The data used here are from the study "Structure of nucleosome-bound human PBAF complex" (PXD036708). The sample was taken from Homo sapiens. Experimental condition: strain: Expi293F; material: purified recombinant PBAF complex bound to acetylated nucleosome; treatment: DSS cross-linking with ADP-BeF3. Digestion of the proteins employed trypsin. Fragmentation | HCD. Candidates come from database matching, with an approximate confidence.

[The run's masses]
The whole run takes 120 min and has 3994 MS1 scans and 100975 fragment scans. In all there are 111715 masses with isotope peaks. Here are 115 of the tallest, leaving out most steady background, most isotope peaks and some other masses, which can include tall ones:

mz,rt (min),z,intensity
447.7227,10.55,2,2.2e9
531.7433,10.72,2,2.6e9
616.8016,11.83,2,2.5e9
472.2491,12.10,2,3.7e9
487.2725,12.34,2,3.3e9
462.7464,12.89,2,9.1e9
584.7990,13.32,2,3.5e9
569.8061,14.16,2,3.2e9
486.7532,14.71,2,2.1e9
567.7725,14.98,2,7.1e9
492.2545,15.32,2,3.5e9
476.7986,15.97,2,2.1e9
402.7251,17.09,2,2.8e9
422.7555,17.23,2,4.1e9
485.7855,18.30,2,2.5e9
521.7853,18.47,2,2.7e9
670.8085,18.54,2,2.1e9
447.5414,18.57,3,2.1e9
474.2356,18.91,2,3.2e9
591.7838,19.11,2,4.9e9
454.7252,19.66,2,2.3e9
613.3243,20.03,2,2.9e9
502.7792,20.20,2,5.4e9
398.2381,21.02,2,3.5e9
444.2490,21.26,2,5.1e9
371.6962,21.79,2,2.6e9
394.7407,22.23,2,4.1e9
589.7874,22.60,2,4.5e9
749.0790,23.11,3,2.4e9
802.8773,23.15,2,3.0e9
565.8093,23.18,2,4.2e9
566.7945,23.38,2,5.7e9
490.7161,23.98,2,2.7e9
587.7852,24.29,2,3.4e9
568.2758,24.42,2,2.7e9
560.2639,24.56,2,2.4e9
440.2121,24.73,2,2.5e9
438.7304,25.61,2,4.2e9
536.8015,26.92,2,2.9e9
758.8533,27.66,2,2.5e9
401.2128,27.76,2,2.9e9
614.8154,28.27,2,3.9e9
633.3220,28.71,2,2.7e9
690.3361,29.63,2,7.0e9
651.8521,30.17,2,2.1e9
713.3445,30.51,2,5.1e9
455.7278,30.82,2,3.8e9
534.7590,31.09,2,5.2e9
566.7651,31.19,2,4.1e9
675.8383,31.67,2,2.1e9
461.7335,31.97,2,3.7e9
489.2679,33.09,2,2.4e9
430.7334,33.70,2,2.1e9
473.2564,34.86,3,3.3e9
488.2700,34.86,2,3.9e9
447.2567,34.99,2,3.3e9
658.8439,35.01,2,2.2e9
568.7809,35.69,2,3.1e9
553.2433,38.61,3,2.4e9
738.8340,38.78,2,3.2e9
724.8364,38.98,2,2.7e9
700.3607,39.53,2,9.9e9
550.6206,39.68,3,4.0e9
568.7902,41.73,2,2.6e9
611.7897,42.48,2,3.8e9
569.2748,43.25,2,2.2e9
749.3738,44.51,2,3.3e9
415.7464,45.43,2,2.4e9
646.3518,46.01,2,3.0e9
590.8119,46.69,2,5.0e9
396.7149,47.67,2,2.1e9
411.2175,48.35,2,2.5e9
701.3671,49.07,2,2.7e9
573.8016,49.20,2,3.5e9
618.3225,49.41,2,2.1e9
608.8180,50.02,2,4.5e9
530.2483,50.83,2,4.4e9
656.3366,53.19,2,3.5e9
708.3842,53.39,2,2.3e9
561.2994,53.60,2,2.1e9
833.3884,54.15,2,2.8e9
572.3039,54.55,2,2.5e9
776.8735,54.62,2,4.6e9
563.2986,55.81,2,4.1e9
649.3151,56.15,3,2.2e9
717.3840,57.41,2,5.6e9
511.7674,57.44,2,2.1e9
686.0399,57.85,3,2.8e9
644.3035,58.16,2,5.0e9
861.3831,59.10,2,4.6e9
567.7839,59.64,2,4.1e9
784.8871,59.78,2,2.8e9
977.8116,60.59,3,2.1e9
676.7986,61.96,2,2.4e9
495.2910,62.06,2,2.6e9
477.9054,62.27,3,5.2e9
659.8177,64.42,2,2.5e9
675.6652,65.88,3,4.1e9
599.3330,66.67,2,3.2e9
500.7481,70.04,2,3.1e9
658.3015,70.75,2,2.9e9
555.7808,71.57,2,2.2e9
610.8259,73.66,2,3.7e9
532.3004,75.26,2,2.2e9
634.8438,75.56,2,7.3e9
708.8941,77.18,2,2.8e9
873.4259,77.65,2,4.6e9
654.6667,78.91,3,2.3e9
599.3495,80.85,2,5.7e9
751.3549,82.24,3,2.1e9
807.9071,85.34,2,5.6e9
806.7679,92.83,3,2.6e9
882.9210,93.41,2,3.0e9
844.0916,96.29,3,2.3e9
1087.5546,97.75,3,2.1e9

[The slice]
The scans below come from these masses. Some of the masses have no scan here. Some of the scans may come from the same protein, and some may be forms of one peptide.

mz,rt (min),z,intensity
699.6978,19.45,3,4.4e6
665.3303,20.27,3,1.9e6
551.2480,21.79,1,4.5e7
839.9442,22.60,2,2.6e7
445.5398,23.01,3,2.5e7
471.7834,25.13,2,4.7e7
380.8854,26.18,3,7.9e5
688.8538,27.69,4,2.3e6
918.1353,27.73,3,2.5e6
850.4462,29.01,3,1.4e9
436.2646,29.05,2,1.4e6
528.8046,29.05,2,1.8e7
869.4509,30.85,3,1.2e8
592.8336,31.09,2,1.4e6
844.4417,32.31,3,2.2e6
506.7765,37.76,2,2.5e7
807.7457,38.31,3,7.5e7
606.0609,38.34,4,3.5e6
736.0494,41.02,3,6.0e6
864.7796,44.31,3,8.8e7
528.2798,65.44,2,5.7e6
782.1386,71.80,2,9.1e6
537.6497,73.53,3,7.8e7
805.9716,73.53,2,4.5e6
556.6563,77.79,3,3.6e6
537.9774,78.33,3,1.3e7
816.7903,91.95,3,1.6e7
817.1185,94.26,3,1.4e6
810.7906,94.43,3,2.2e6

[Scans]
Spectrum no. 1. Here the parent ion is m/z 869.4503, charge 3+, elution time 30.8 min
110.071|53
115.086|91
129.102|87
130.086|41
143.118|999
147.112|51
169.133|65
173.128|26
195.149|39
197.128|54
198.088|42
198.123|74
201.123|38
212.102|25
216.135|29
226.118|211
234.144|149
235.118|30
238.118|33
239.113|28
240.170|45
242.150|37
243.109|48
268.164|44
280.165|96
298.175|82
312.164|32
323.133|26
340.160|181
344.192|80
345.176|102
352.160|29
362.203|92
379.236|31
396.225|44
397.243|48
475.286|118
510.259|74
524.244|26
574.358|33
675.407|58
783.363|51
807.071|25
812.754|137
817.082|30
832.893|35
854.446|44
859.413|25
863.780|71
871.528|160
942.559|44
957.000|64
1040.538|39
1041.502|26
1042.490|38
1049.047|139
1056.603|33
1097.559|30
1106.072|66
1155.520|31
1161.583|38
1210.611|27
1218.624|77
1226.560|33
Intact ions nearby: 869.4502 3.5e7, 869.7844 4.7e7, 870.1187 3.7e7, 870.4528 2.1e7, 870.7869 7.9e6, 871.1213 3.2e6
Proposed sequence: (cam)-IPQNPSPHTHQQQNAPVTVIQSK
Est. probability: 85%
Protein: AT-rich interactive domain-containing protein 2 (ARID2, Q68CP9)
Explained peaks:
  110.07 imm(H)
  129.10 y(1)-H2O
  130.09 y(1)-NH3
  143.12 a(1)
  147.11 y(1)
  169.13 int(PV-CO)
  173.13 int(VT-CO)
  197.13 int(PV)
  198.12 int(PQ-CO)
  201.12 int(VT)
  212.10 int(NP)
  216.14 y(2)-H2O
  226.12 int(PQ)
  234.14 y(2)
  235.12 int(PH)
  239.11 int(HT)
  240.17 a(2)
  242.15 int(IQ)
  243.11 int(QN)
  268.16 b(2)
  280.17 int(PVT-H2O)
  298.18 int(PVT)
  340.16 int(PQN)
  344.19 y(3)-H2O
  345.18 y(3)-NH3
  362.20 y(3)
  396.23 b(3)
  397.24 int(PVTV)
  475.29 y(4)
  510.26 b(4)
  524.24 int(PQNPS)
  574.36 y(5)
  675.41 y(6)
  812.75 y(22)(3+)
  832.89 b(14)(2+)
  859.41 b(15)-H2O(2+)
  863.78 precursor-NH3(3+)
  871.53 y(8)
  942.56 y(9)
  957.00 y(17)(2+)
  1040.54 y(19)-NH3(2+)
  1049.05 y(19)(2+)
  1056.60 y(10)
  1097.56 y(20)-NH3(2+)
  1106.07 y(20)(2+)
  1161.58 y(21)-NH3(2+)
  1218.62 y(22)(2+)

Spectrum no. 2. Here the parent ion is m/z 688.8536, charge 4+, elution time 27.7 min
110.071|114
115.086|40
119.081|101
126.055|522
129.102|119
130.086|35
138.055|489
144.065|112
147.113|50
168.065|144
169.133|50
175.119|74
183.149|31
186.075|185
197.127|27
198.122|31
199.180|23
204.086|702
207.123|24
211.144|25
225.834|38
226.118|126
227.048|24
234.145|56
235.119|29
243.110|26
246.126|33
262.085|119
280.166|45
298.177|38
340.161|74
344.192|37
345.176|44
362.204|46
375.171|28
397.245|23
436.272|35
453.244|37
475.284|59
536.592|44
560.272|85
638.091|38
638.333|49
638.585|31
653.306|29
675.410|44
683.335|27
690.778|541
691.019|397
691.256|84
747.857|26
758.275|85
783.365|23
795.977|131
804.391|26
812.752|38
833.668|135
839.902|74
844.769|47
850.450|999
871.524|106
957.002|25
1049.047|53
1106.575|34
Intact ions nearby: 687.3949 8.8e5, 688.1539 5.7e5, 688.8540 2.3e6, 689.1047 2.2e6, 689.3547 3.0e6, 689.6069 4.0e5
Proposed sequence: IPQNPSPHTHQQQNAPVTVIQSK, carrying O-linked sugar of composition HexNAc1 (+203.079 Da) at an undetermined site
Est. probability: 90%
Protein: AT-rich interactive domain-containing protein 2 (ARID2, Q68CP9)
Explained peaks:
  110.07 imm(H)
  129.10 y(1)-H2O
  130.09 y(1)-NH3
  138.06 ox HexNAc fragment
  144.07 ox HexNAc fragment
  147.11 y(1)
  168.07 ox HexNAc-2H2O
  169.13 int(PV-CO)
  183.15 a(2)
  186.08 ox HexNAc-H2O
  197.13 int(PV)
  198.12 int(PQ-CO)
  204.09 ox HexNAc
  207.12 int(PH-CO)
  211.14 b(2)
  226.12 int(PQ)
  234.15 y(2)
  235.12 int(PH)
  243.11 int(QN)
  280.17 int(PVT-H2O)
  298.18 int(PVT)
  340.16 int(PQN)
  344.19 y(3)-H2O
  345.18 y(3)-NH3
  362.20 y(3)
  397.25 int(PVTV)
  436.27 y(8)(2+)
  453.24 b(4)
  475.28 y(4)
  536.59 b(14)(3+)
  560.27 b(15)(3+)
  638.09 Y0(4+)
  638.33 y(17)(3+)
  675.41 y(6)
  683.34 b(12)(2+)
  804.39 b(14)(2+)
  812.75 y(22)(3+)
  839.90 b(15)(2+)
  850.45 Y0(3+)
  871.52 y(8)
  957.00 y(17)(2+)
  1049.05 y(19)(2+)

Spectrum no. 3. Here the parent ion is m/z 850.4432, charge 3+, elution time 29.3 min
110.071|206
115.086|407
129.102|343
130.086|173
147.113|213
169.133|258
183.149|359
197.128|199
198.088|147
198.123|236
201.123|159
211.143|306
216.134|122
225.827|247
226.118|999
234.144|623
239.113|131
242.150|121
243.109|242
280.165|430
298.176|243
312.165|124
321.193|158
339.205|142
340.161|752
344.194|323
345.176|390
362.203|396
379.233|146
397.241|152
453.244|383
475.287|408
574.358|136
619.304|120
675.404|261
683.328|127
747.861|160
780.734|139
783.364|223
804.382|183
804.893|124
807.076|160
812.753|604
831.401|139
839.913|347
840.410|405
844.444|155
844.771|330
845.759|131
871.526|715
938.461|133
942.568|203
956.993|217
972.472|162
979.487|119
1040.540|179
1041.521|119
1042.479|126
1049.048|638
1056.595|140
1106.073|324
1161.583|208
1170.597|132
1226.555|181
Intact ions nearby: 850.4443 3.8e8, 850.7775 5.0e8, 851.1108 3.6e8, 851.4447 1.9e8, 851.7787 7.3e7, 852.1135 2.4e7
Against scan 1, the neutral mass is about 57.02 Da lighter. The peaks in common include that scan's y(6), y(8), y(9), y(10), y(17)(2+), y(19)(2+), y(20)(2+) and y(22)(3+). Shifted by that mass, divided by the ion's charge: scan 1's b(2) to 211.14, b(3) to 339.21, b(4) to 453.24, b(14)(2+) to 804.38.
Proposed sequence: IPQNPSPHTHQQQNAPVTVIQSK
Est. probability: 99%
Protein: AT-rich interactive domain-containing protein 2 (ARID2, Q68CP9)
Explained peaks:
  110.07 imm(H)
  129.10 y(1)-H2O
  130.09 y(1)-NH3
  147.11 y(1)
  169.13 int(PV-CO)
  183.15 a(2)
  197.13 int(PV)
  198.12 int(PQ-CO)
  201.12 int(VT)
  211.14 b(2)
  216.13 y(2)-H2O
  226.12 int(PQ)
  234.14 y(2)
  239.11 int(HT)
  242.15 int(IQ)
  243.11 int(QN)
  280.17 int(PVT-H2O)
  298.18 int(PVT)
  321.19 b(3)-H2O
  339.21 b(3)
  340.16 int(PQN)
  344.19 y(3)-H2O
  345.18 y(3)-NH3
  362.20 y(3)
  379.23 y(7)-NH3(2+)
  397.24 int(PVTV)
  453.24 b(4)
  475.29 y(4)
  574.36 y(5)
  619.30 b(11)(2+)
  675.40 y(6)
  683.33 b(12)(2+)
  804.38 b(14)(2+)
  812.75 y(22)(3+)
  831.40 b(15)-NH3(2+)
  839.91 b(15)(2+)
  840.41 b(15)(2+) 13C
  844.44 precursor-H2O(3+)
  844.77 precursor-NH3(3+)
  871.53 y(8)
  942.57 y(9)
  956.99 y(17)(2+)
  972.47 b(9)
  979.49 b(18)-H2O(2+)
  1040.54 y(19)-NH3(2+)
  1049.05 y(19)(2+)
  1056.60 y(10)
  1106.07 y(20)(2+)
  1161.58 y(21)-NH3(2+)

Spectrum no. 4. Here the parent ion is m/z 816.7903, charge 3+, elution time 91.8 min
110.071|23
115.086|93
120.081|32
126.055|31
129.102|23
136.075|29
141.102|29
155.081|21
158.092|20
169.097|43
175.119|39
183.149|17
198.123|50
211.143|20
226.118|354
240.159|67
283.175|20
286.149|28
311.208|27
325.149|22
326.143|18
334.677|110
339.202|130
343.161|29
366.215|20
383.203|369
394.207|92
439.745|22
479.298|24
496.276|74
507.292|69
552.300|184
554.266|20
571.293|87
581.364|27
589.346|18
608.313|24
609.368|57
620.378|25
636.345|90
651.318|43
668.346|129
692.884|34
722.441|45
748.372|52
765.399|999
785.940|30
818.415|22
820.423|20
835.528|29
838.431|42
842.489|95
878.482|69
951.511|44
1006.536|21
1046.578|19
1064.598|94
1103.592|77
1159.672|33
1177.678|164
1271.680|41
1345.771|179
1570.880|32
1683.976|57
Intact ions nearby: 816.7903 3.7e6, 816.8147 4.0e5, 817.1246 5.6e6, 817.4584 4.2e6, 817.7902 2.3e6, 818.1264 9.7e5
Proposed sequence: RGPSTPGGKLILPAPQIPPPNNAR
Est. probability: 90%
Protein: AT-rich interactive domain-containing protein 2 (ARID2, Q68CP9)
Explained peaks:
  141.10 int(PA-CO)
  155.08 int(GP)
  158.09 y(1)-NH3
  169.10 int(PA)
  175.12 y(1)
  183.15 int(LP-CO)
  198.12 int(PQ-CO)
  211.14 int(LP)
  226.12 int(PQ)
  286.15 y(5)(2+)
  326.14 int(PNN)
  334.68 y(6)(2+)
  339.20 int(PQI)
  343.16 int(GPST)
  383.20 y(7)(2+)
  394.21 int(PAPQ)
  439.75 y(8)(2+)
  507.29 int(PAPQI)
  552.30 y(10)(2+)
  554.27 y(5)-NH3
  571.29 y(5)
  636.35 y(12)(2+)
  651.32 y(6)-NH3
  668.35 y(6)
  692.88 y(13)(2+)
  748.37 y(7)-NH3
  765.40 y(7)
  842.49 b(17)(2+)
  878.48 y(8)
  1006.54 y(9)
  1103.59 y(10)
  1271.68 y(12)
  1683.98 b(17)

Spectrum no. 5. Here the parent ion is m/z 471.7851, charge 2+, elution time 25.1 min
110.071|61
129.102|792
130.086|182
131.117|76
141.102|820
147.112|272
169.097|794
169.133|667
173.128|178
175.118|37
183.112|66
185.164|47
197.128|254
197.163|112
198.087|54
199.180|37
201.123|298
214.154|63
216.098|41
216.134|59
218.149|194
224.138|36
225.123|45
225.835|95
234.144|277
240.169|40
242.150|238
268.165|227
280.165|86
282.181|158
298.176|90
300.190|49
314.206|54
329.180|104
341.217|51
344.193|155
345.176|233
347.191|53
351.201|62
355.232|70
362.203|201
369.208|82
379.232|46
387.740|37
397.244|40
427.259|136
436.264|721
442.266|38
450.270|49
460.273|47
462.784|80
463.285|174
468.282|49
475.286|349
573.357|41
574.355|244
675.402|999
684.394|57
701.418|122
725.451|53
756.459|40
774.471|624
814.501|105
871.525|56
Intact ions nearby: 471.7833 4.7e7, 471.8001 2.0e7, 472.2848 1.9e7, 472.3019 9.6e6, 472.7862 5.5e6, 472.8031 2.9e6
Compared with scan 3, the neutral mass is about 1606.75 Da lighter. Recurring here: scan 3's y(1), y(2), y(3), y(4), y(5), y(6) and y(8).
Proposed sequence: APVTVIQSK
Est. probability: 99%
Protein: AT-rich interactive domain-containing protein 2 (ARID2, Q68CP9)
Explained peaks:
  129.10 y(1)-H2O
  130.09 y(1)-NH3
  141.10 a(2)
  147.11 y(1)
  169.10 b(2)
  169.13 int(PV-CO)
  173.13 int(VT-CO)
  183.11 int(VT-H2O)
  197.13 int(PV)
  198.09 int(QS-H2O)
  201.12 int(VT)
  214.15 int(IQ-CO)
  216.10 int(QS)
  216.13 y(2)-H2O
  234.14 y(2)
  240.17 a(3)
  242.15 int(IQ)
  268.17 b(3)
  280.17 int(PVT-H2O)
  282.18 int(VTV-H2O)
  298.18 int(PVT)
  300.19 int(VTV)
  314.21 int(TVI)
  329.18 int(IQS)
  341.22 a(4)
  344.19 y(3)-H2O
  345.18 y(3)-NH3
  351.20 b(4)-H2O
  362.20 y(3)
  369.21 b(4)
  387.74 y(7)(2+)
  397.24 int(PVTV)
  427.26 y(8)-H2O(2+)
  436.26 y(8)(2+)
  442.27 int(TVIQ)
  450.27 b(5)-H2O
  468.28 b(5)
  475.29 y(4)
  574.36 y(5)
  675.40 y(6)
  756.46 y(7)-H2O
  774.47 y(7)
  871.53 y(8)

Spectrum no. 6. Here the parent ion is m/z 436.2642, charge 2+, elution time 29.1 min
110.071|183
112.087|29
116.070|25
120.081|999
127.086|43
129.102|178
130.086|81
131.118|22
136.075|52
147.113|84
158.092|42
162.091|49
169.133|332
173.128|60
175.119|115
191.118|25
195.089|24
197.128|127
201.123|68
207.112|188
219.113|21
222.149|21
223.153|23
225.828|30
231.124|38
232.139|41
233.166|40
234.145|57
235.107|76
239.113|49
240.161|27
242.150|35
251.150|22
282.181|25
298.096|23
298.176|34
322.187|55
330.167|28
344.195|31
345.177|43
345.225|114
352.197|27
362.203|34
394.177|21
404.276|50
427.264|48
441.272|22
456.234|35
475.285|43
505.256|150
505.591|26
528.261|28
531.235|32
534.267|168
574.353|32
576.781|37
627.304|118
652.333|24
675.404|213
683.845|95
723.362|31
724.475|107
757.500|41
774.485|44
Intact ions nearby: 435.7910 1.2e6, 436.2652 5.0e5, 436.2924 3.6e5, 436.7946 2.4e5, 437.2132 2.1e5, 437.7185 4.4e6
Against scan 5, the neutral mass is about 71.04 Da lighter. Recurring here: scan 5's y(1), y(2), y(3), y(4), y(5) and y(6). Moved by the same mass: scan 5's b(3) to 197.13 (b(2) here).
Proposed sequence: PVTVIQSK
Est. probability: 99%
Protein: AT-rich interactive domain-containing protein 2 (ARID2, Q68CP9)
Explained peaks:
  129.10 y(1)-H2O
  130.09 y(1)-NH3
  147.11 y(1)
  169.13 a(2)
  197.13 b(2)
  234.15 y(2)
  298.18 b(3)
  344.20 y(3)-H2O
  345.18 y(3)-NH3
  362.20 y(3)
  427.26 precursor-H2O(2+)
  475.29 y(4)
  574.35 y(5)
  675.40 y(6)

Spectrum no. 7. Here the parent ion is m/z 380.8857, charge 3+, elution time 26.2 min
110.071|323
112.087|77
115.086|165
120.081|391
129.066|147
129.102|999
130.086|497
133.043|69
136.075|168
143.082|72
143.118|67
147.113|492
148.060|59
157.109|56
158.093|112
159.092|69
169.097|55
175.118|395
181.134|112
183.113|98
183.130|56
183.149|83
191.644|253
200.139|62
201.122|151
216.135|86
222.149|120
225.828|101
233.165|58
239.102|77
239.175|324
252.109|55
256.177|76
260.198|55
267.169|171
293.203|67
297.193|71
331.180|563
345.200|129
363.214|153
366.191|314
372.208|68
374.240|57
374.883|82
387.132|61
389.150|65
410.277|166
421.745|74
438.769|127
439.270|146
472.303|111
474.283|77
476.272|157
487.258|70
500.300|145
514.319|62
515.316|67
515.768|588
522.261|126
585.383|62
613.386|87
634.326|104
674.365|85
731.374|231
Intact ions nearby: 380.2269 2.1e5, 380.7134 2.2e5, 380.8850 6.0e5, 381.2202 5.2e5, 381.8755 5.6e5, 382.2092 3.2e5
Proposed sequence: KAPIPC(cam)EVVK
Est. probability: 99%
Protein: AT-rich interactive domain-containing protein 2 (ARID2, Q68CP9)
Explained peaks:
  129.10 y(1)-H2O
  130.09 y(1)-NH3
  133.04 imm(C(cam))
  147.11 y(1)
  183.11 b(2)-NH3
  200.14 b(2)
  297.19 b(3)
  366.19 y(6)(2+)
  374.88 precursor-H2O(3+)
  387.13 int(PC(cam)E)
  389.15 int(C(cam)EV)
  410.28 b(4)
  634.33 y(5)
  731.37 y(6)

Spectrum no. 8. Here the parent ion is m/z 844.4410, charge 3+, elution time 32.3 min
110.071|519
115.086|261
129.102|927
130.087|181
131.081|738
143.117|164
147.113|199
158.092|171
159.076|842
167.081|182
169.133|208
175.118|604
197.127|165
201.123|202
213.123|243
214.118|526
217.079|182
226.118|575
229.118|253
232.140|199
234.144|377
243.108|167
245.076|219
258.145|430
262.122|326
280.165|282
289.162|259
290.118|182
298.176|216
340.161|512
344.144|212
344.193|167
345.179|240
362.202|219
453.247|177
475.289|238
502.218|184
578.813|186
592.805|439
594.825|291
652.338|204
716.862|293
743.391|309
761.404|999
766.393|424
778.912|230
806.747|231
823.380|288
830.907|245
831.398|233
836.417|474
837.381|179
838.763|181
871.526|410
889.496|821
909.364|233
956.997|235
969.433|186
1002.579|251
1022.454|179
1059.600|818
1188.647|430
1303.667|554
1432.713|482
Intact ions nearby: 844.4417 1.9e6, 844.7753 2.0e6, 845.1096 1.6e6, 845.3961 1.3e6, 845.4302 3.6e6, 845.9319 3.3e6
Proposed sequence: IPQNPS(-h2o)PHTHQQQNAPVTVIQSK
Est. probability: 35%
Also possible: IPQNPSPHT(-h2o)HQQQNAPVTVIQSK (confidence 5%)
These differ only in where the modification sits.
Protein: AT-rich interactive domain-containing protein 2 (ARID2, Q68CP9), if the peptide is right
Explained peaks, taking the likeliest candidate:
  110.07 imm(H)
  129.10 y(1)-H2O
  130.09 y(1)-NH3
  147.11 y(1)
  234.14 y(2)
  344.19 y(3)-H2O
  345.18 y(3)-NH3
  362.20 y(3)
  453.25 b(4)
  475.29 y(4)
  806.75 y(22)(3+)
  830.91 b(15)(2+)
  836.42 b(8)-NH3
  838.76 precursor-NH3(3+)
  871.53 y(8)
  957.00 y(17)(2+)

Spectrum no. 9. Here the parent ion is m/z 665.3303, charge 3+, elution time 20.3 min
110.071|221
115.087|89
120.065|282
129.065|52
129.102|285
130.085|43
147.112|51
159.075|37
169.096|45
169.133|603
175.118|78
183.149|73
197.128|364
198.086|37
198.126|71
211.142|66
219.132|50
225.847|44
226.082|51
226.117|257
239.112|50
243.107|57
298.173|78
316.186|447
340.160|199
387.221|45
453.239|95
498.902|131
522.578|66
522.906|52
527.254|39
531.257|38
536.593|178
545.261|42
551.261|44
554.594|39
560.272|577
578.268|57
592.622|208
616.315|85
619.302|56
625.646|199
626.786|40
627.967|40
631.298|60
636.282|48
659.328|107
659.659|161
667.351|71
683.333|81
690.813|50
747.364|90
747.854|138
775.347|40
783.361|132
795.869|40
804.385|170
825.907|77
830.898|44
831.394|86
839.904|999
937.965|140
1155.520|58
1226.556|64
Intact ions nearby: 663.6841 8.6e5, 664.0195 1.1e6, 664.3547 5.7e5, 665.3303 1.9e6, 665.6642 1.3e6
Relative to scan 3, this peptide measures about 555.34 Da lighter. Recurring here: scan 3's b(2), b(4), b(11)(2+), b(12)(2+), b(14)(2+) and b(15)(2+). Moved by the same mass: scan 3's y(6) to 120.07 (y(1) here), y(8) to 316.19 (y(3) here), y(9) to 387.22 (y(4) here).
Proposed sequence: IPQNPSPHTHQQQNAPVT
Est. probability: 99%
Protein: AT-rich interactive domain-containing protein 2 (ARID2, Q68CP9)
Explained peaks:
  110.07 imm(H)
  120.07 y(1)
  169.10 int(AP)
  169.13 int(PV-CO)
  183.15 a(2)
  197.13 int(PV)
  211.14 b(2)
  219.13 y(2)
  226.12 int(PQ)
  239.11 int(HT)
  243.11 int(QN)
  298.17 y(3)-H2O
  316.19 y(3)
  340.16 int(PQN)
  387.22 y(4)
  453.24 b(4)
  619.30 b(11)(2+)
  659.33 precursor-H2O(3+)
  659.66 precursor-NH3(3+)
  683.33 b(12)(2+)
  747.36 b(13)(2+)
  795.87 b(14)-NH3(2+)
  804.39 b(14)(2+)
  830.90 b(15)-H2O(2+)
  831.39 b(15)-NH3(2+)
  839.90 b(15)(2+)
  937.97 b(17)(2+)

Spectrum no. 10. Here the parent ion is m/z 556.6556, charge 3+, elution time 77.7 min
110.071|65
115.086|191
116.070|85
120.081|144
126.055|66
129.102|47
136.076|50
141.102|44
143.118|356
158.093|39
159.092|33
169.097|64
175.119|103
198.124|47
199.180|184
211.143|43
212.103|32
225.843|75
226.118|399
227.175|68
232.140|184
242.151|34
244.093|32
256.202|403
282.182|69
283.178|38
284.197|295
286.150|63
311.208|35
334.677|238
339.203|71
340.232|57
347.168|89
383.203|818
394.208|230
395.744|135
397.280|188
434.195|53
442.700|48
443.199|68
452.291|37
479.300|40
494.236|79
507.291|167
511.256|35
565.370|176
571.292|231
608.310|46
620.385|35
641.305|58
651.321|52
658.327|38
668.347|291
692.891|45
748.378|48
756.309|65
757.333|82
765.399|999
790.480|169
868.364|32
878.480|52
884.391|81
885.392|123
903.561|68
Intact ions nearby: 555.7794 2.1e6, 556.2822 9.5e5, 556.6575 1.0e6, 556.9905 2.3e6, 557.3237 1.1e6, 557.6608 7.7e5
Relative to scan 4, this peptide measures about 780.40 Da lighter. Recurring here: scan 4's y(5), y(5)(2+), y(6), y(6)(2+), y(7), y(7)(2+), y(8) and y(13)(2+). Moved by the same mass: that scan's b(17) to 903.56 (b(8) here).
Proposed sequence: (cam)-LILPAPQIPPPNNAR
Est. probability: 65%
Protein: AT-rich interactive domain-containing protein 2 (ARID2, Q68CP9), if the peptide is right
Explained peaks:
  141.10 int(PA-CO)
  143.12 a(1)
  158.09 y(1)-NH3
  169.10 int(PA)
  175.12 y(1)
  198.12 int(PQ-CO)
  199.18 int(IL-CO)
  211.14 int(LP)
  212.10 int(PN)
  226.12 int(PQ)
  227.18 int(IL)
  242.15 int(QI)
  256.20 a(2)
  282.18 int(LPA)
  284.20 b(2)
  286.15 y(5)(2+)
  334.68 y(6)(2+)
  339.20 int(PQI)
  383.20 y(7)(2+)
  394.21 int(PAPQ)
  397.28 b(3)
  494.24 int(PPNNA)
  507.29 int(PAPQI)
  565.37 b(5)
  571.29 y(5)
  651.32 y(6)-NH3
  668.35 y(6)
  692.89 y(13)(2+)
  748.38 y(7)-NH3
  765.40 y(7)
  790.48 b(7)
  878.48 y(8)
  903.56 b(8)

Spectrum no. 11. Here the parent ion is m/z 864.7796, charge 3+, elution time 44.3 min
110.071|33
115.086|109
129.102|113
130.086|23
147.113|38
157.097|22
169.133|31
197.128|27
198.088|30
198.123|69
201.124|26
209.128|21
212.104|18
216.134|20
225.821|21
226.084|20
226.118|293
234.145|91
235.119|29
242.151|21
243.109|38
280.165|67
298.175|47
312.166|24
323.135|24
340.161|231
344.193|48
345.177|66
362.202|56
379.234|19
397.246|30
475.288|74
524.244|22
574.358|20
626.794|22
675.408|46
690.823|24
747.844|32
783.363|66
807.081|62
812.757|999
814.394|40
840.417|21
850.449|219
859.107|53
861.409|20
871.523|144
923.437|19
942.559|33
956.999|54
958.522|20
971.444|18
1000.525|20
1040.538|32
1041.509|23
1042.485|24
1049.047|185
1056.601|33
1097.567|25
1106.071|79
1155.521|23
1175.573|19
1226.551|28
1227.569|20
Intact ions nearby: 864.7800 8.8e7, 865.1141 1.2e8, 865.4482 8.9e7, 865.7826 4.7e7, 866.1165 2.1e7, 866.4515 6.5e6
Against scan 1, this peptide measures about 14.01 Da lighter. Shared peaks include scan 1's y(5), y(6), y(8), y(9), y(10), y(17)(2+), y(19)(2+) and y(20)(2+).
Proposed sequence: (carb)-IPQNPSPHTHQQQNAPVTVIQSK
Est. probability: 85%
Protein: AT-rich interactive domain-containing protein 2 (ARID2, Q68CP9)
Explained peaks:
  110.07 imm(H)
  129.10 a(1)
  130.09 y(1)-NH3
  147.11 y(1)
  157.10 b(1)
  216.13 y(2)-H2O
  234.15 y(2)
  280.17 int(PVT-H2O)
  298.18 int(PVT)
  340.16 int(PQN)
  344.19 y(3)-H2O
  345.18 y(3)-NH3
  362.20 y(3)
  397.25 int(PVTV)
  475.29 y(4)
  524.24 int(PQNPS)
  574.36 y(5)
  675.41 y(6)
  859.11 precursor-NH3(3+)
  861.41 b(15)(2+)
  871.52 y(8)
  942.56 y(9)
  957.00 y(17)(2+)
  1000.53 y(18)(2+)
  1040.54 y(19)-NH3(2+)
  1049.05 y(19)(2+)
  1056.60 y(10)
  1097.57 y(20)-NH3(2+)
  1106.07 y(20)(2+)

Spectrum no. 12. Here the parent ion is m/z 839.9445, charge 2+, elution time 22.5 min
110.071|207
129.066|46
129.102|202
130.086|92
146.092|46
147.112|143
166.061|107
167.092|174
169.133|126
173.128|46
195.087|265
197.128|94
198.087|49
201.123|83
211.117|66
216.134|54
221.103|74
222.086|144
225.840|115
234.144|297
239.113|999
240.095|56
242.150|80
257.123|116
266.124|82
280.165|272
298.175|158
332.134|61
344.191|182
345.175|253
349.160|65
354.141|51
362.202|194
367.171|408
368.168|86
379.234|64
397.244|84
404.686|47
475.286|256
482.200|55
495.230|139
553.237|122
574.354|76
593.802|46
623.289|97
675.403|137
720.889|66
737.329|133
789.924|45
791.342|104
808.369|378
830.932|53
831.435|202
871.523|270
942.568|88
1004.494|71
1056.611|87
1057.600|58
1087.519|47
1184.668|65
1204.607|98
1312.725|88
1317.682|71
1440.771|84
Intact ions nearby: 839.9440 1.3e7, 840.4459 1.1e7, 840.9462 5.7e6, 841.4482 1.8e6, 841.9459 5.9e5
Compared with scan 5, this peptide measures about 736.32 Da heavier. The peaks in common include scan 5's y(1), y(2), y(3), y(4), y(5), y(6) and y(8). Shifted by that mass: scan 5's b(3) to 1004.49 (b(9) here), b(5) to 1204.61 (b(11) here).
Proposed sequence: THQQQNAPVTVIQSK
Est. probability: 99%
Protein: AT-rich interactive domain-containing protein 2 (ARID2, Q68CP9)
Explained peaks:
  110.07 imm(H)
  129.10 y(1)-H2O
  130.09 y(1)-NH3
  147.11 y(1)
  169.13 int(PV-CO)
  173.13 int(VT-CO)
  197.13 int(PV)
  201.12 int(VT)
  211.12 a(2)
  216.13 y(2)-H2O
  221.10 b(2)-H2O
  234.14 y(2)
  239.11 b(2)
  242.15 int(IQ)
  257.12 int(QQ)
  266.12 int(HQ)
  280.17 int(PVT-H2O)
  298.18 int(PVT)
  344.19 y(3)-H2O
  345.18 y(3)-NH3
  349.16 b(3)-H2O
  362.20 y(3)
  367.17 b(3)
  397.24 int(PVTV)
  404.69 b(7)(2+)
  475.29 y(4)
  495.23 b(4)
  574.35 y(5)
  593.80 b(11)-H2O(2+)
  623.29 b(5)
  675.40 y(6)
  720.89 y(13)(2+)
  737.33 b(6)
  791.34 b(7)-NH3
  808.37 b(7)
  830.93 precursor-H2O(2+)
  831.44 precursor-NH3(2+)
  871.52 y(8)
  942.57 y(9)
  1004.49 b(9)
  1056.61 y(10)
  1087.52 b(10)-H2O
  1184.67 y(11)
  1204.61 b(11)
  1312.73 y(12)
  1317.68 b(12)
  1440.77 y(13)

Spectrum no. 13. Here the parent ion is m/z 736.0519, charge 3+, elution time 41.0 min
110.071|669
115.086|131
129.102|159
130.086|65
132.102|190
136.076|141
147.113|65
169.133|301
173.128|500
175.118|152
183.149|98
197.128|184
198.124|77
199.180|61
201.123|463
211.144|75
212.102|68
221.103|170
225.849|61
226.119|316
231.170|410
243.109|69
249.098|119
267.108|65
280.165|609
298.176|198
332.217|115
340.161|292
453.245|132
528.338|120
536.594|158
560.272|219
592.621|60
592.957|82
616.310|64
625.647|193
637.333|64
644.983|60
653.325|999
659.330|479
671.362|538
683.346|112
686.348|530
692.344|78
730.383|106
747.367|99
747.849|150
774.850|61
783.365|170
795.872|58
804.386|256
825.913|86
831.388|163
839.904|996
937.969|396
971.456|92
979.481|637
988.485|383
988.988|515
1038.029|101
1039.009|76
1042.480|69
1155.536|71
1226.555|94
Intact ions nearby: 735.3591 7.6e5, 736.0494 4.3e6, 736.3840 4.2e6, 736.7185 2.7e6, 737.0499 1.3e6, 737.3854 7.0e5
Compared with scan 9, this peptide measures about 212.16 Da heavier. Recurring here: scan 9's b(2), b(4), b(13)(2+), b(14)(2+), b(15)(2+) and b(17)(2+). Moved by the same mass: scan 9's y(3) to 528.34 (y(5) here).
Proposed sequence: IPQNPSPHTHQQQNAPVTVI
Est. probability: 99%
Protein: AT-rich interactive domain-containing protein 2 (ARID2, Q68CP9)
Explained peaks:
  110.07 imm(H)
  132.10 y(1)
  183.15 a(2)
  211.14 b(2)
  231.17 y(2)
  280.17 int(PVT-H2O)
  298.18 int(PVT)
  332.22 y(3)
  340.16 int(PQN)
  453.25 b(4)
  528.34 y(5)
  637.33 b(6)
  747.37 b(13)(2+)
  795.87 b(14)-NH3(2+)
  804.39 b(14)(2+)
  831.39 b(15)-NH3(2+)
  839.90 b(15)(2+)
  937.97 b(17)(2+)
  979.48 b(18)-H2O(2+)
  988.49 b(18)(2+)
  988.99 b(18)(2+) 13C
  1038.03 b(19)(2+)

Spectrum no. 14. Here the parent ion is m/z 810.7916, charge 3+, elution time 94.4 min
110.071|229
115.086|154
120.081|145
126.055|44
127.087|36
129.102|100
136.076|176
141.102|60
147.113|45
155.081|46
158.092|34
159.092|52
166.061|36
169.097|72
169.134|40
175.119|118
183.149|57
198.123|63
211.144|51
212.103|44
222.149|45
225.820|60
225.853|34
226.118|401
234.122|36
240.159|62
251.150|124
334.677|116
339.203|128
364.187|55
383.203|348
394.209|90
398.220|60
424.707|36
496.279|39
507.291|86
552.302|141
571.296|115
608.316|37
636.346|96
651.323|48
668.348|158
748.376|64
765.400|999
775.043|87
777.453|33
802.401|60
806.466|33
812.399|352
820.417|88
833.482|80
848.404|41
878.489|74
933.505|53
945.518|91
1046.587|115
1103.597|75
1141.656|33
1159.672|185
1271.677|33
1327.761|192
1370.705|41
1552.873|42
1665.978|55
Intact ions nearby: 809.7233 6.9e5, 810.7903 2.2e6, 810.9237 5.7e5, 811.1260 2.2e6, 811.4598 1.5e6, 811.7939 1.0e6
Proposed sequence: RGPST(-h2o)PGGKLILPAPQIPPPNNAR
Est. probability: 30%
Also possible: RGPS(-h2o)TPGGKLILPAPQIPPPNNAR (confidence 5%)
These differ only in where the modification sits.
Protein: AT-rich interactive domain-containing protein 2 (ARID2, Q68CP9), if the peptide is right
Explained peaks, taking the likeliest candidate:
  127.09 int(GP-CO)
  141.10 int(PA-CO)
  155.08 int(GP)
  158.09 y(1)-NH3
  169.10 int(PA)
  175.12 y(1)
  183.15 int(LP-CO)
  198.12 int(PQ-CO)
  211.14 int(LP)
  212.10 int(PN)
  226.12 int(PQ)
  334.68 y(6)(2+)
  339.20 int(PQI)
  383.20 y(7)(2+)
  394.21 int(PAPQ)
  398.22 b(4)
  507.29 int(PAPQI)
  552.30 y(10)(2+)
  571.30 y(5)
  636.35 y(12)(2+)
  651.32 y(6)-NH3
  668.35 y(6)
  748.38 y(7)-NH3
  765.40 y(7)
  833.48 b(17)(2+)
  878.49 y(8)
  1103.60 y(10)
  1271.68 y(12)
  1552.87 b(16)
  1665.98 b(17)

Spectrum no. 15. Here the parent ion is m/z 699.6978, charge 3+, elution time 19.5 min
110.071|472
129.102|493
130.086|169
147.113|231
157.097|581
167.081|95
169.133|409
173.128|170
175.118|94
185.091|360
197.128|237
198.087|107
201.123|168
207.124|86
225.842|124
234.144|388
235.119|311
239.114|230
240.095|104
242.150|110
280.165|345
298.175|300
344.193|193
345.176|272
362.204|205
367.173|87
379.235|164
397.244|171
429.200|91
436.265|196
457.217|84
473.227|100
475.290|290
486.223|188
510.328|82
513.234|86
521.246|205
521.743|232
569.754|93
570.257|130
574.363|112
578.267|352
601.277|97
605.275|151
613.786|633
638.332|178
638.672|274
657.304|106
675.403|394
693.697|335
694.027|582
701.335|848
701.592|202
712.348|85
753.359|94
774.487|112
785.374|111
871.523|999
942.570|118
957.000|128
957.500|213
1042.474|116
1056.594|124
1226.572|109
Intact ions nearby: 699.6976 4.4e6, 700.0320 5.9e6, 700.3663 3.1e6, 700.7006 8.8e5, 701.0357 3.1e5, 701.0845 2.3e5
Against scan 12, the neutral mass is about 418.20 Da heavier. The peaks in common include scan 12's y(1), y(2), y(3), y(4), y(6), y(8) and y(10). Shifted by that mass, divided by the ion's charge: scan 12's b(2) to 657.30 (b(6) here), b(3) to 785.37 (b(7) here), b(7) to 1226.57 (b(11) here), b(7)(2+) to 613.79 (b(11)(2+) here).
Proposed sequence: PSPHTHQQQNAPVTVIQSK
Est. probability: 99%
Protein: AT-rich interactive domain-containing protein 2 (ARID2, Q68CP9)
Explained peaks:
  110.07 imm(H)
  129.10 y(1)-H2O
  130.09 y(1)-NH3
  147.11 y(1)
  157.10 a(2)
  167.08 b(2)-H2O
  169.13 int(PV-CO)
  173.13 int(VT-CO)
  185.09 b(2)
  197.13 int(PV)
  201.12 int(VT)
  207.12 int(PH-CO)
  234.14 y(2)
  235.12 int(PH)
  239.11 int(HT)
  242.15 int(IQ)
  280.17 int(PVT-H2O)
  298.18 int(PVT)
  344.19 y(3)-H2O
  345.18 y(3)-NH3
  362.20 y(3)
  367.17 int(THQ)
  397.24 int(PVTV)
  436.27 y(8)(2+)
  457.22 b(8)(2+)
  473.23 int(PHTH)
  475.29 y(4)
  510.33 int(PVTVI)
  521.25 b(9)(2+)
  521.74 b(9)(2+) 13C
  569.75 b(10)-NH3(2+)
  570.26 b(10)-NH3(2+) 13C
  578.27 b(10)(2+)
  605.28 b(11)-NH3(2+)
  613.79 b(11)(2+)
  638.33 y(17)(3+)
  638.67 y(17)(3+) 13C
  657.30 b(6)
  675.40 y(6)
  693.70 precursor-H2O(3+)
  694.03 precursor-NH3(3+)
  753.36 b(14)-H2O(2+)
  785.37 b(7)
  871.52 y(8)
  957.00 y(17)(2+)
  957.50 y(17)(2+) 13C
  1056.59 y(10)
  1226.57 b(11)

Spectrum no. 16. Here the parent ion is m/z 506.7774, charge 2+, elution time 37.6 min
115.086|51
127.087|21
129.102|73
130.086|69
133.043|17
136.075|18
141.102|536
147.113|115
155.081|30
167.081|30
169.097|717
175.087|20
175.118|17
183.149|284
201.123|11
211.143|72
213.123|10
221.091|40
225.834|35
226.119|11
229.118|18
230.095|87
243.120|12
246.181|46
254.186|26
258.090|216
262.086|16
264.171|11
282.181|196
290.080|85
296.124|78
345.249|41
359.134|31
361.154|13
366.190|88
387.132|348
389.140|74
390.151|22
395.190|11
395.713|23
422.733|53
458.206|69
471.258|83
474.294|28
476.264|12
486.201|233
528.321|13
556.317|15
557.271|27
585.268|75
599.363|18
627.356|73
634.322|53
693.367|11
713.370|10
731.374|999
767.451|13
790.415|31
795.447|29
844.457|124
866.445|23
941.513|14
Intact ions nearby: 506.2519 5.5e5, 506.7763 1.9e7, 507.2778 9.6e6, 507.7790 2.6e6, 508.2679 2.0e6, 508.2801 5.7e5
Compared with scan 7, this peptide measures about 128.10 Da lighter. Shared peaks include scan 7's y(1), y(5), y(6) and y(6)(2+). Moved by the same mass: that scan's b(3) to 169.10 (b(2) here), b(4) to 282.18 (b(3) here).
Proposed sequence: APIPC(cam)EVVK
Est. probability: 99%
Protein: AT-rich interactive domain-containing protein 2 (ARID2, Q68CP9)
Explained peaks:
  129.10 y(1)-H2O
  130.09 y(1)-NH3
  133.04 imm(C(cam))
  141.10 a(2)
  147.11 y(1)
  169.10 b(2)
  183.15 int(PI-CO)
  201.12 int(EV-CO)
  211.14 int(PI)
  229.12 int(EV)
  230.10 int(PC(cam)-CO)
  246.18 y(2)
  254.19 a(3)
  258.09 int(PC(cam))
  262.09 int(C(cam)E-CO)
  264.17 b(3)-H2O
  282.18 b(3)
  290.08 int(C(cam)E)
  345.25 y(3)
  366.19 y(6)(2+)
  387.13 int(PC(cam)E)
  422.73 y(7)(2+)
  471.26 y(8)(2+)
  474.29 y(4)
  486.20 int(PC(cam)EV)
  585.27 int(PC(cam)EVV)
  634.32 y(5)
  713.37 y(6)-H2O
  731.37 y(6)
  844.46 y(7)
  866.45 b(8)
  941.51 y(8)

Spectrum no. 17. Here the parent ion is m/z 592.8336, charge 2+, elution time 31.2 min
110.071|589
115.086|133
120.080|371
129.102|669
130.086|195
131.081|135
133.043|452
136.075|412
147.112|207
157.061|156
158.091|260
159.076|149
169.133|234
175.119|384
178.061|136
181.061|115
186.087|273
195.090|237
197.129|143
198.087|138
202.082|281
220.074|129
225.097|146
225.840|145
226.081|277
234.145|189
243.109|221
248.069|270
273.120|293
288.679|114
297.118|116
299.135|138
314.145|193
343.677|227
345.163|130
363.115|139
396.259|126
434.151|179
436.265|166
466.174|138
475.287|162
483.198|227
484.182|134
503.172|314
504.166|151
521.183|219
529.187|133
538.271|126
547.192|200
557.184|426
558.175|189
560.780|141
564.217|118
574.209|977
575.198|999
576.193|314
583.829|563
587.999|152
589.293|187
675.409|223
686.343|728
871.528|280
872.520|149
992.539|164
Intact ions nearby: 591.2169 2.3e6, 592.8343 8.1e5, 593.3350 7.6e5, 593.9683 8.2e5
Against scan 5, this peptide measures about 242.10 Da heavier. The peaks in common include scan 5's y(1), y(2), y(4), y(6), y(8) and y(8)(2+).
Proposed sequence: QNAPVTVIQSK
Est. probability: 99%
Protein: AT-rich interactive domain-containing protein 2 (ARID2, Q68CP9)
Explained peaks:
  129.10 y(1)-H2O
  130.09 y(1)-NH3
  147.11 y(1)
  225.10 b(2)-H2O
  226.08 b(2)-NH3
  234.15 y(2)
  243.11 b(2)
  297.12 b(3)-NH3
  314.15 b(3)
  436.27 y(8)(2+)
  475.29 y(4)
  583.83 precursor-H2O(2+)
  675.41 y(6)
  871.53 y(8)

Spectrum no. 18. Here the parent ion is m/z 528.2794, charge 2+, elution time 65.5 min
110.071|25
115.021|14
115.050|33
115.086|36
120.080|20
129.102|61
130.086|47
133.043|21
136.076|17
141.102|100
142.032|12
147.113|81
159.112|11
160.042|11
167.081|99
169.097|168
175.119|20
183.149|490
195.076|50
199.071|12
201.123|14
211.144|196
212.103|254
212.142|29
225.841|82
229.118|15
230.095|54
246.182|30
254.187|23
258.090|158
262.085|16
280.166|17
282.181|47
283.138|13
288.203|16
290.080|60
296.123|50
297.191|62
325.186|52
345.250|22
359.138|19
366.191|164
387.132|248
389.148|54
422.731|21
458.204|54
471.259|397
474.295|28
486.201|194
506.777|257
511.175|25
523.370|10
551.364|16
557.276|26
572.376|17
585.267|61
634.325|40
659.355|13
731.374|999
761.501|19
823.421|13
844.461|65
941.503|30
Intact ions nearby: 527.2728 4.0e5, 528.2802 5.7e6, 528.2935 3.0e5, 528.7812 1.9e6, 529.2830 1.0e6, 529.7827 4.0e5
Relative to scan 16, the neutral mass is about 43.00 Da heavier. Recurring here: that scan's y(4), y(5), y(6), y(6)(2+), y(7), y(7)(2+), y(8) and y(8)(2+). Shifted by that mass: scan 16's b(2) to 212.10, b(3) to 325.19.
Proposed sequence: (carb)-APIPC(cam)EVVK
Est. probability: 85%
Protein: AT-rich interactive domain-containing protein 2 (ARID2, Q68CP9)
Explained peaks:
  115.05 b(1)
  129.10 y(1)-H2O
  130.09 y(1)-NH3
  133.04 imm(C(cam))
  147.11 y(1)
  183.15 int(PI-CO)
  201.12 int(EV-CO)
  211.14 int(PI)
  212.10 b(2)
  229.12 int(EV)
  230.10 int(PC(cam)-CO)
  246.18 y(2)
  258.09 int(PC(cam))
  262.09 int(C(cam)E-CO)
  290.08 int(C(cam)E)
  297.19 a(3)
  325.19 b(3)
  345.25 y(3)
  366.19 y(6)(2+)
  387.13 int(PC(cam)E)
  389.15 int(C(cam)EV)
  422.73 y(7)(2+)
  471.26 y(8)(2+)
  474.30 y(4)
  486.20 int(PC(cam)EV)
  585.27 int(PC(cam)EVV)
  634.33 y(5)
  731.37 y(6)
  844.46 y(7)
  941.50 y(8)

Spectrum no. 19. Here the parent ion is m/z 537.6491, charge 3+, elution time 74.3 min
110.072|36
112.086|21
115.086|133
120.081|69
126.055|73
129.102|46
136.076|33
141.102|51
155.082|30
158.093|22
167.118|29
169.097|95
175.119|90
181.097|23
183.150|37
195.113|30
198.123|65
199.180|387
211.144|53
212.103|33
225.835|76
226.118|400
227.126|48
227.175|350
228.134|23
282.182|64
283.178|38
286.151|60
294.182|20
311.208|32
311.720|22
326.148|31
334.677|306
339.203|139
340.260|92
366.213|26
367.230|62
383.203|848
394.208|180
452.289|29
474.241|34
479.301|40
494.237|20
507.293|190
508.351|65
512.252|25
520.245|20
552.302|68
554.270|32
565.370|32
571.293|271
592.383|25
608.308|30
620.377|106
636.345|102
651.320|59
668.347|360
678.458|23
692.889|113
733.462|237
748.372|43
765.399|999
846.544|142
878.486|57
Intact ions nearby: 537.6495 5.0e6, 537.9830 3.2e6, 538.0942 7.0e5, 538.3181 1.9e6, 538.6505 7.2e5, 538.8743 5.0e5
Relative to scan 4, the neutral mass is about 837.42 Da lighter. The peaks in common include that scan's y(6), y(6)(2+), y(7), y(7)(2+), y(8), y(10)(2+), y(12)(2+) and y(13)(2+). Moved by the same mass: that scan's b(17) to 846.54 (b(8) here).
Proposed sequence: LILPAPQIPPPNNAR
Est. probability: 99%
Protein: AT-rich interactive domain-containing protein 2 (ARID2, Q68CP9)
Explained peaks:
  112.09 imm(R-NH3)
  141.10 int(PA-CO)
  158.09 y(1)-NH3
  167.12 int(PP-CO)
  169.10 int(PA)
  175.12 y(1)
  183.15 int(LP-CO)
  195.11 int(PP)
  198.12 int(PQ-CO)
  199.18 a(2)
  211.14 int(LP)
  212.10 int(PN)
  226.12 int(PQ)
  227.18 b(2)
  282.18 int(LPA)
  286.15 y(5)(2+)
  326.15 int(PNN)
  334.68 y(6)(2+)
  339.20 int(PQI)
  340.26 b(3)
  383.20 y(7)(2+)
  394.21 int(PAPQ)
  474.24 y(4)
  494.24 int(PPNNA)
  507.29 int(PAPQI)
  508.35 b(5)
  552.30 y(10)(2+)
  554.27 y(5)-NH3
  571.29 y(5)
  636.35 y(12)(2+)
  651.32 y(6)-NH3
  668.35 y(6)
  692.89 y(13)(2+)
  733.46 b(7)
  748.37 y(7)-NH3
  765.40 y(7)
  846.54 b(8)
  878.49 y(8)

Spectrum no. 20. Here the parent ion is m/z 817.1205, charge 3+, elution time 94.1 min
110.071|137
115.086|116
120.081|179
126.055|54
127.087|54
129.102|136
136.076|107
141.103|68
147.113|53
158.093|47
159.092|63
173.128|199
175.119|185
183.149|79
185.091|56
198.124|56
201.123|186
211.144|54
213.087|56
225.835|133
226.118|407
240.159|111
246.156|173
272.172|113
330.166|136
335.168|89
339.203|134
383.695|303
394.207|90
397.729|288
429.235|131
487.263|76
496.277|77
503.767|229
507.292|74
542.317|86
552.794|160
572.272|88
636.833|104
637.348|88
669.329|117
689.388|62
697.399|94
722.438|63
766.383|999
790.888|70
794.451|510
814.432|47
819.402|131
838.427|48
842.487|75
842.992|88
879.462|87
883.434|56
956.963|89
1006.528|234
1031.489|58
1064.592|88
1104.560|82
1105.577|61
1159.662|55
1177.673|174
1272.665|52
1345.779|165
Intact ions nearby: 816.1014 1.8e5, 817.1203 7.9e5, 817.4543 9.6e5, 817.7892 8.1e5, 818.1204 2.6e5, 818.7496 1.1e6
Compared with scan 4, this peptide measures about 0.99 Da heavier. Recurring here: that scan's b(17)(2+) and y(1). Shifted by that mass, divided by the ion's charge: that scan's y(5) to 572.27, y(6) to 669.33, y(6)(2+) to 335.17, y(7) to 766.38, y(7)(2+) to 383.70.
Proposed sequence: RGPSTPGGKLILPAPQIPPPNN(deam)AR
Est. probability: 70%
Also possible: RGPSTPGGKLILPAPQIPPPN(deam)NAR (confidence 15%)
These differ only in where the modification sits.
Protein: AT-rich interactive domain-containing protein 2 (ARID2, Q68CP9)
Explained peaks, taking the likeliest candidate:
  158.09 y(1)-NH3
  175.12 y(1)
  246.16 y(2)
  335.17 y(6)(2+)
  339.20 int(PQI)
  383.70 y(7)(2+)
  394.21 int(PAPQ)
  507.29 int(PAPQI)
  552.79 y(10)(2+)
  572.27 y(5)
  636.83 y(12)(2+)
  669.33 y(6)
  766.38 y(7)
  842.49 b(17)(2+)
  842.99 b(17)(2+) 13C
  879.46 y(8)
  1104.56 y(10)
  1272.67 y(12)
  1345.78 b(14)

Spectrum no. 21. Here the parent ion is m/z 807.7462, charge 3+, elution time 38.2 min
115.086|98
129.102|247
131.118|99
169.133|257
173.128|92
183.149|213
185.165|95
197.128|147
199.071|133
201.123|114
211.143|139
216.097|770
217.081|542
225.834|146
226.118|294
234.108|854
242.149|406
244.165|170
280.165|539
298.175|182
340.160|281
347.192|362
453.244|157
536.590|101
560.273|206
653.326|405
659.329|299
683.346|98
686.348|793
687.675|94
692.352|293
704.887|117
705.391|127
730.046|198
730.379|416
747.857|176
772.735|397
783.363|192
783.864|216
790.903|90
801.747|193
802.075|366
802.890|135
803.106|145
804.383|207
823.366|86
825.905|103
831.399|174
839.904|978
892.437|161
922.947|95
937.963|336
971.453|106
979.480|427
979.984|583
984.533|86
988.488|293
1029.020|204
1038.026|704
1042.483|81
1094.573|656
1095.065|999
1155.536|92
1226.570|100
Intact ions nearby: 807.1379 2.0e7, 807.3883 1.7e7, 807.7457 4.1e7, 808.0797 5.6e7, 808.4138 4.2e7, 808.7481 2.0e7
Against scan 3, this peptide measures about 128.09 Da lighter. Recurring here: that scan's b(2), b(4), b(14)(2+) and b(15)(2+). Moved by the same mass: scan 3's y(3) to 234.11 (y(2) here), y(4) to 347.19 (y(3) here).
Proposed sequence: IPQNPSPHTHQQQNAPVTVIQS
Est. probability: 90%
Protein: AT-rich interactive domain-containing protein 2 (ARID2, Q68CP9)
Explained peaks:
  169.13 int(PV-CO)
  173.13 int(VT-CO)
  183.15 a(2)
  197.13 int(PV)
  201.12 int(VT)
  211.14 b(2)
  216.10 y(2)-H2O
  217.08 y(2)-NH3
  226.12 int(PQ)
  234.11 y(2)
  242.15 int(IQ)
  280.17 int(PVT-H2O)
  298.18 int(PVT)
  340.16 int(PQN)
  347.19 y(3)
  453.24 b(4)
  801.75 precursor-H2O(3+)
  802.08 precursor-NH3(3+)
  804.38 b(14)(2+)
  839.90 b(15)(2+)
  937.96 b(17)(2+)
  979.48 b(18)-H2O(2+)
  979.98 b(18)-NH3(2+)
  988.49 b(18)(2+)
  1029.02 b(19)-H2O(2+)
  1038.03 b(19)(2+)
  1094.57 b(20)(2+)
  1095.07 b(20)(2+) 13C

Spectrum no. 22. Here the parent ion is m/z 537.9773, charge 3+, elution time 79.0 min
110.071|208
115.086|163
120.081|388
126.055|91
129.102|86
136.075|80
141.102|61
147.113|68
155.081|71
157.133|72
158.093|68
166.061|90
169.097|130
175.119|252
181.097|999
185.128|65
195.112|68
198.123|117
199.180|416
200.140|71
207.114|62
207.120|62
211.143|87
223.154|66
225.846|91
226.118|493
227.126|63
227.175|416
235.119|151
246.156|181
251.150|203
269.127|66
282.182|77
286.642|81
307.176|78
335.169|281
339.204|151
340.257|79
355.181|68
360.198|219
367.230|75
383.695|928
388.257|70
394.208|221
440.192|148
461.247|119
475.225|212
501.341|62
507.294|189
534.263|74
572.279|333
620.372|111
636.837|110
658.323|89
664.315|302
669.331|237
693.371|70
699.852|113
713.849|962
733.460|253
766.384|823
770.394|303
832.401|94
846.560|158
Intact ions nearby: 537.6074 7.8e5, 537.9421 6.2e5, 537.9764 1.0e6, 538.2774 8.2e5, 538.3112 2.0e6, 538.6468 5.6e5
Relative to scan 19, the neutral mass is about 0.98 Da heavier. Recurring here: scan 19's b(2), b(3), b(7) and y(1). Shifted by that mass, divided by the ion's charge: that scan's y(4) to 475.23, y(5) to 572.28, y(5)(2+) to 286.64, y(6) to 669.33, y(6)(2+) to 335.17.
Proposed sequence: LILPAPQIPPPN(deam)NAR
Est. probability: 90%
Also possible: LILPAPQIPPPNN(deam)AR (confidence 5%)
These differ only in where the modification sits.
Protein: AT-rich interactive domain-containing protein 2 (ARID2, Q68CP9)
Explained peaks, taking the likeliest candidate:
  141.10 int(PA-CO)
  158.09 y(1)-NH3
  169.10 int(PA)
  175.12 y(1)
  195.11 int(PP)
  198.12 int(PQ-CO)
  199.18 a(2)
  211.14 int(LP)
  226.12 int(PQ)
  227.18 b(2)
  246.16 y(2)
  282.18 int(LPA)
  286.64 y(5)(2+)
  335.17 y(6)(2+)
  339.20 int(PQI)
  340.26 b(3)
  360.20 y(3)
  383.70 y(7)(2+)
  394.21 int(PAPQ)
  475.23 y(4)
  507.29 int(PAPQI)
  572.28 y(5)
  636.84 y(12)(2+)
  669.33 y(6)
  733.46 b(7)
  766.38 y(7)

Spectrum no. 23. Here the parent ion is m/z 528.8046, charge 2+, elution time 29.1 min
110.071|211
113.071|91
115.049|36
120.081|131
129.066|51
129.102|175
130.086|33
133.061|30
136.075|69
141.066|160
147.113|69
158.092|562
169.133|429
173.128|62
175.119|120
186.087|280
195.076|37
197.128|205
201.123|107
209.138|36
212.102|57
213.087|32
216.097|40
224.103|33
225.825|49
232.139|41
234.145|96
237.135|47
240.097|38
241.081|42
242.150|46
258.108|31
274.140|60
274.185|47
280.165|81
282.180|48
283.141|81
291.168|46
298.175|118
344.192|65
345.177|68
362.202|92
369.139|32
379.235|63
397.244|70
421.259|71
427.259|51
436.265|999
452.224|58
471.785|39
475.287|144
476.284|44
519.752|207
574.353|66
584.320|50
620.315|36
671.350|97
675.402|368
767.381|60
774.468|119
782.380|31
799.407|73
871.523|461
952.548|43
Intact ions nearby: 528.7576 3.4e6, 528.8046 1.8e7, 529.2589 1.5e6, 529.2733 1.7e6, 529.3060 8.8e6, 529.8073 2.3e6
Relative to scan 5, the neutral mass is about 114.04 Da heavier. Shared peaks include scan 5's y(2), y(3), y(4), y(5), y(6), y(7), y(8) and y(8)(2+). Moved by the same mass: scan 5's b(2) to 283.14 (b(3) here).
Proposed sequence: NAPVTVIQSK
Est. probability: 99%
Protein: AT-rich interactive domain-containing protein 2 (ARID2, Q68CP9)
Explained peaks:
  129.10 y(1)-H2O
  130.09 y(1)-NH3
  147.11 y(1)
  158.09 a(2)
  169.13 int(PV-CO)
  173.13 int(VT-CO)
  186.09 b(2)
  197.13 int(PV)
  201.12 int(VT)
  216.10 int(QS)
  234.15 y(2)
  242.15 int(IQ)
  280.17 int(PVT-H2O)
  283.14 b(3)
  298.18 int(PVT)
  344.19 y(3)-H2O
  345.18 y(3)-NH3
  362.20 y(3)
  397.24 int(PVTV)
  427.26 y(8)-H2O(2+)
  436.27 y(8)(2+)
  471.79 y(9)(2+)
  475.29 y(4)
  574.35 y(5)
  675.40 y(6)
  774.47 y(7)
  871.52 y(8)

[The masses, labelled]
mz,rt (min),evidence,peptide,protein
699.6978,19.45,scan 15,PSPHTHQQQNAPVTVIQSK,ARID2
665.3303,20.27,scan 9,IPQNPSPHTHQQQNAPVT,ARID2
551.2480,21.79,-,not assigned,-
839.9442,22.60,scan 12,THQQQNAPVTVIQSK,ARID2
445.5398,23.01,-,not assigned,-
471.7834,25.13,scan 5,APVTVIQSK,ARID2
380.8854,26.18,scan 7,KAPIPC(cam)EVVK,ARID2
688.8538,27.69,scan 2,"IPQNPSPHTHQQQNAPVTVIQSK and O-linked sugar of composition HexNAc1 (+203.079 Da), position not fixed by the fragments",ARID2
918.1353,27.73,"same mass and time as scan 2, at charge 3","IPQNPSPHTHQQQNAPVTVIQSK, carrying O-linked sugar of composition HexNAc1 (+203.079 Da) at an undetermined site",ARID2
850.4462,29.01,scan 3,IPQNPSPHTHQQQNAPVTVIQSK,ARID2
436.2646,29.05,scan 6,PVTVIQSK,ARID2
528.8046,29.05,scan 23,NAPVTVIQSK,ARID2
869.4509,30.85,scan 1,(cam)-IPQNPSPHTHQQQNAPVTVIQSK,ARID2
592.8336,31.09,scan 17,QNAPVTVIQSK,ARID2
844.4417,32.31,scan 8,IPQNPS(-h2o)PHTHQQQNAPVTVIQSK (only a guess),"ARID2, if the peptide is right"
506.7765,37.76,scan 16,APIPC(cam)EVVK,ARID2
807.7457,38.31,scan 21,IPQNPSPHTHQQQNAPVTVIQS,ARID2
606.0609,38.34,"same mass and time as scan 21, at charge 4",IPQNPSPHTHQQQNAPVTVIQS,ARID2
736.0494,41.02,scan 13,IPQNPSPHTHQQQNAPVTVI,ARID2
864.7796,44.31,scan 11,(carb)-IPQNPSPHTHQQQNAPVTVIQSK,ARID2
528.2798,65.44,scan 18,(carb)-APIPC(cam)EVVK,ARID2
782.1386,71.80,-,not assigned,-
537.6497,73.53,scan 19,LILPAPQIPPPNNAR,ARID2
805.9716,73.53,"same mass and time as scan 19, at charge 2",LILPAPQIPPPNNAR,ARID2
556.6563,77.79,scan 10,(cam)-LILPAPQIPPPNNAR (uncertain),"ARID2, if the peptide is right"
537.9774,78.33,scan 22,LILPAPQIPPPN(deam)NAR (site uncertain),ARID2
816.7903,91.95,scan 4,RGPSTPGGKLILPAPQIPPPNNAR,ARID2
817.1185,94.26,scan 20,RGPSTPGGKLILPAPQIPPPNN(deam)AR (site uncertain),ARID2
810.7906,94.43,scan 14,RGPST(-h2o)PGGKLILPAPQIPPPNNAR (only a guess),"ARID2, if the peptide is right"

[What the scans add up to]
- Scans 1, 2, 3, 4, 5, 6, 7, 9, 11, 12, 13, 15, 16, 17, 18, 19, 20, 21, 22 and 23: 14 peptides of AT-rich interactive domain-containing protein 2 (ARID2, Q68CP9). These scans cover residues 684-715 and 1068-1091 of its 1835 residues. Scans 8, 10 and 14 may belong here too.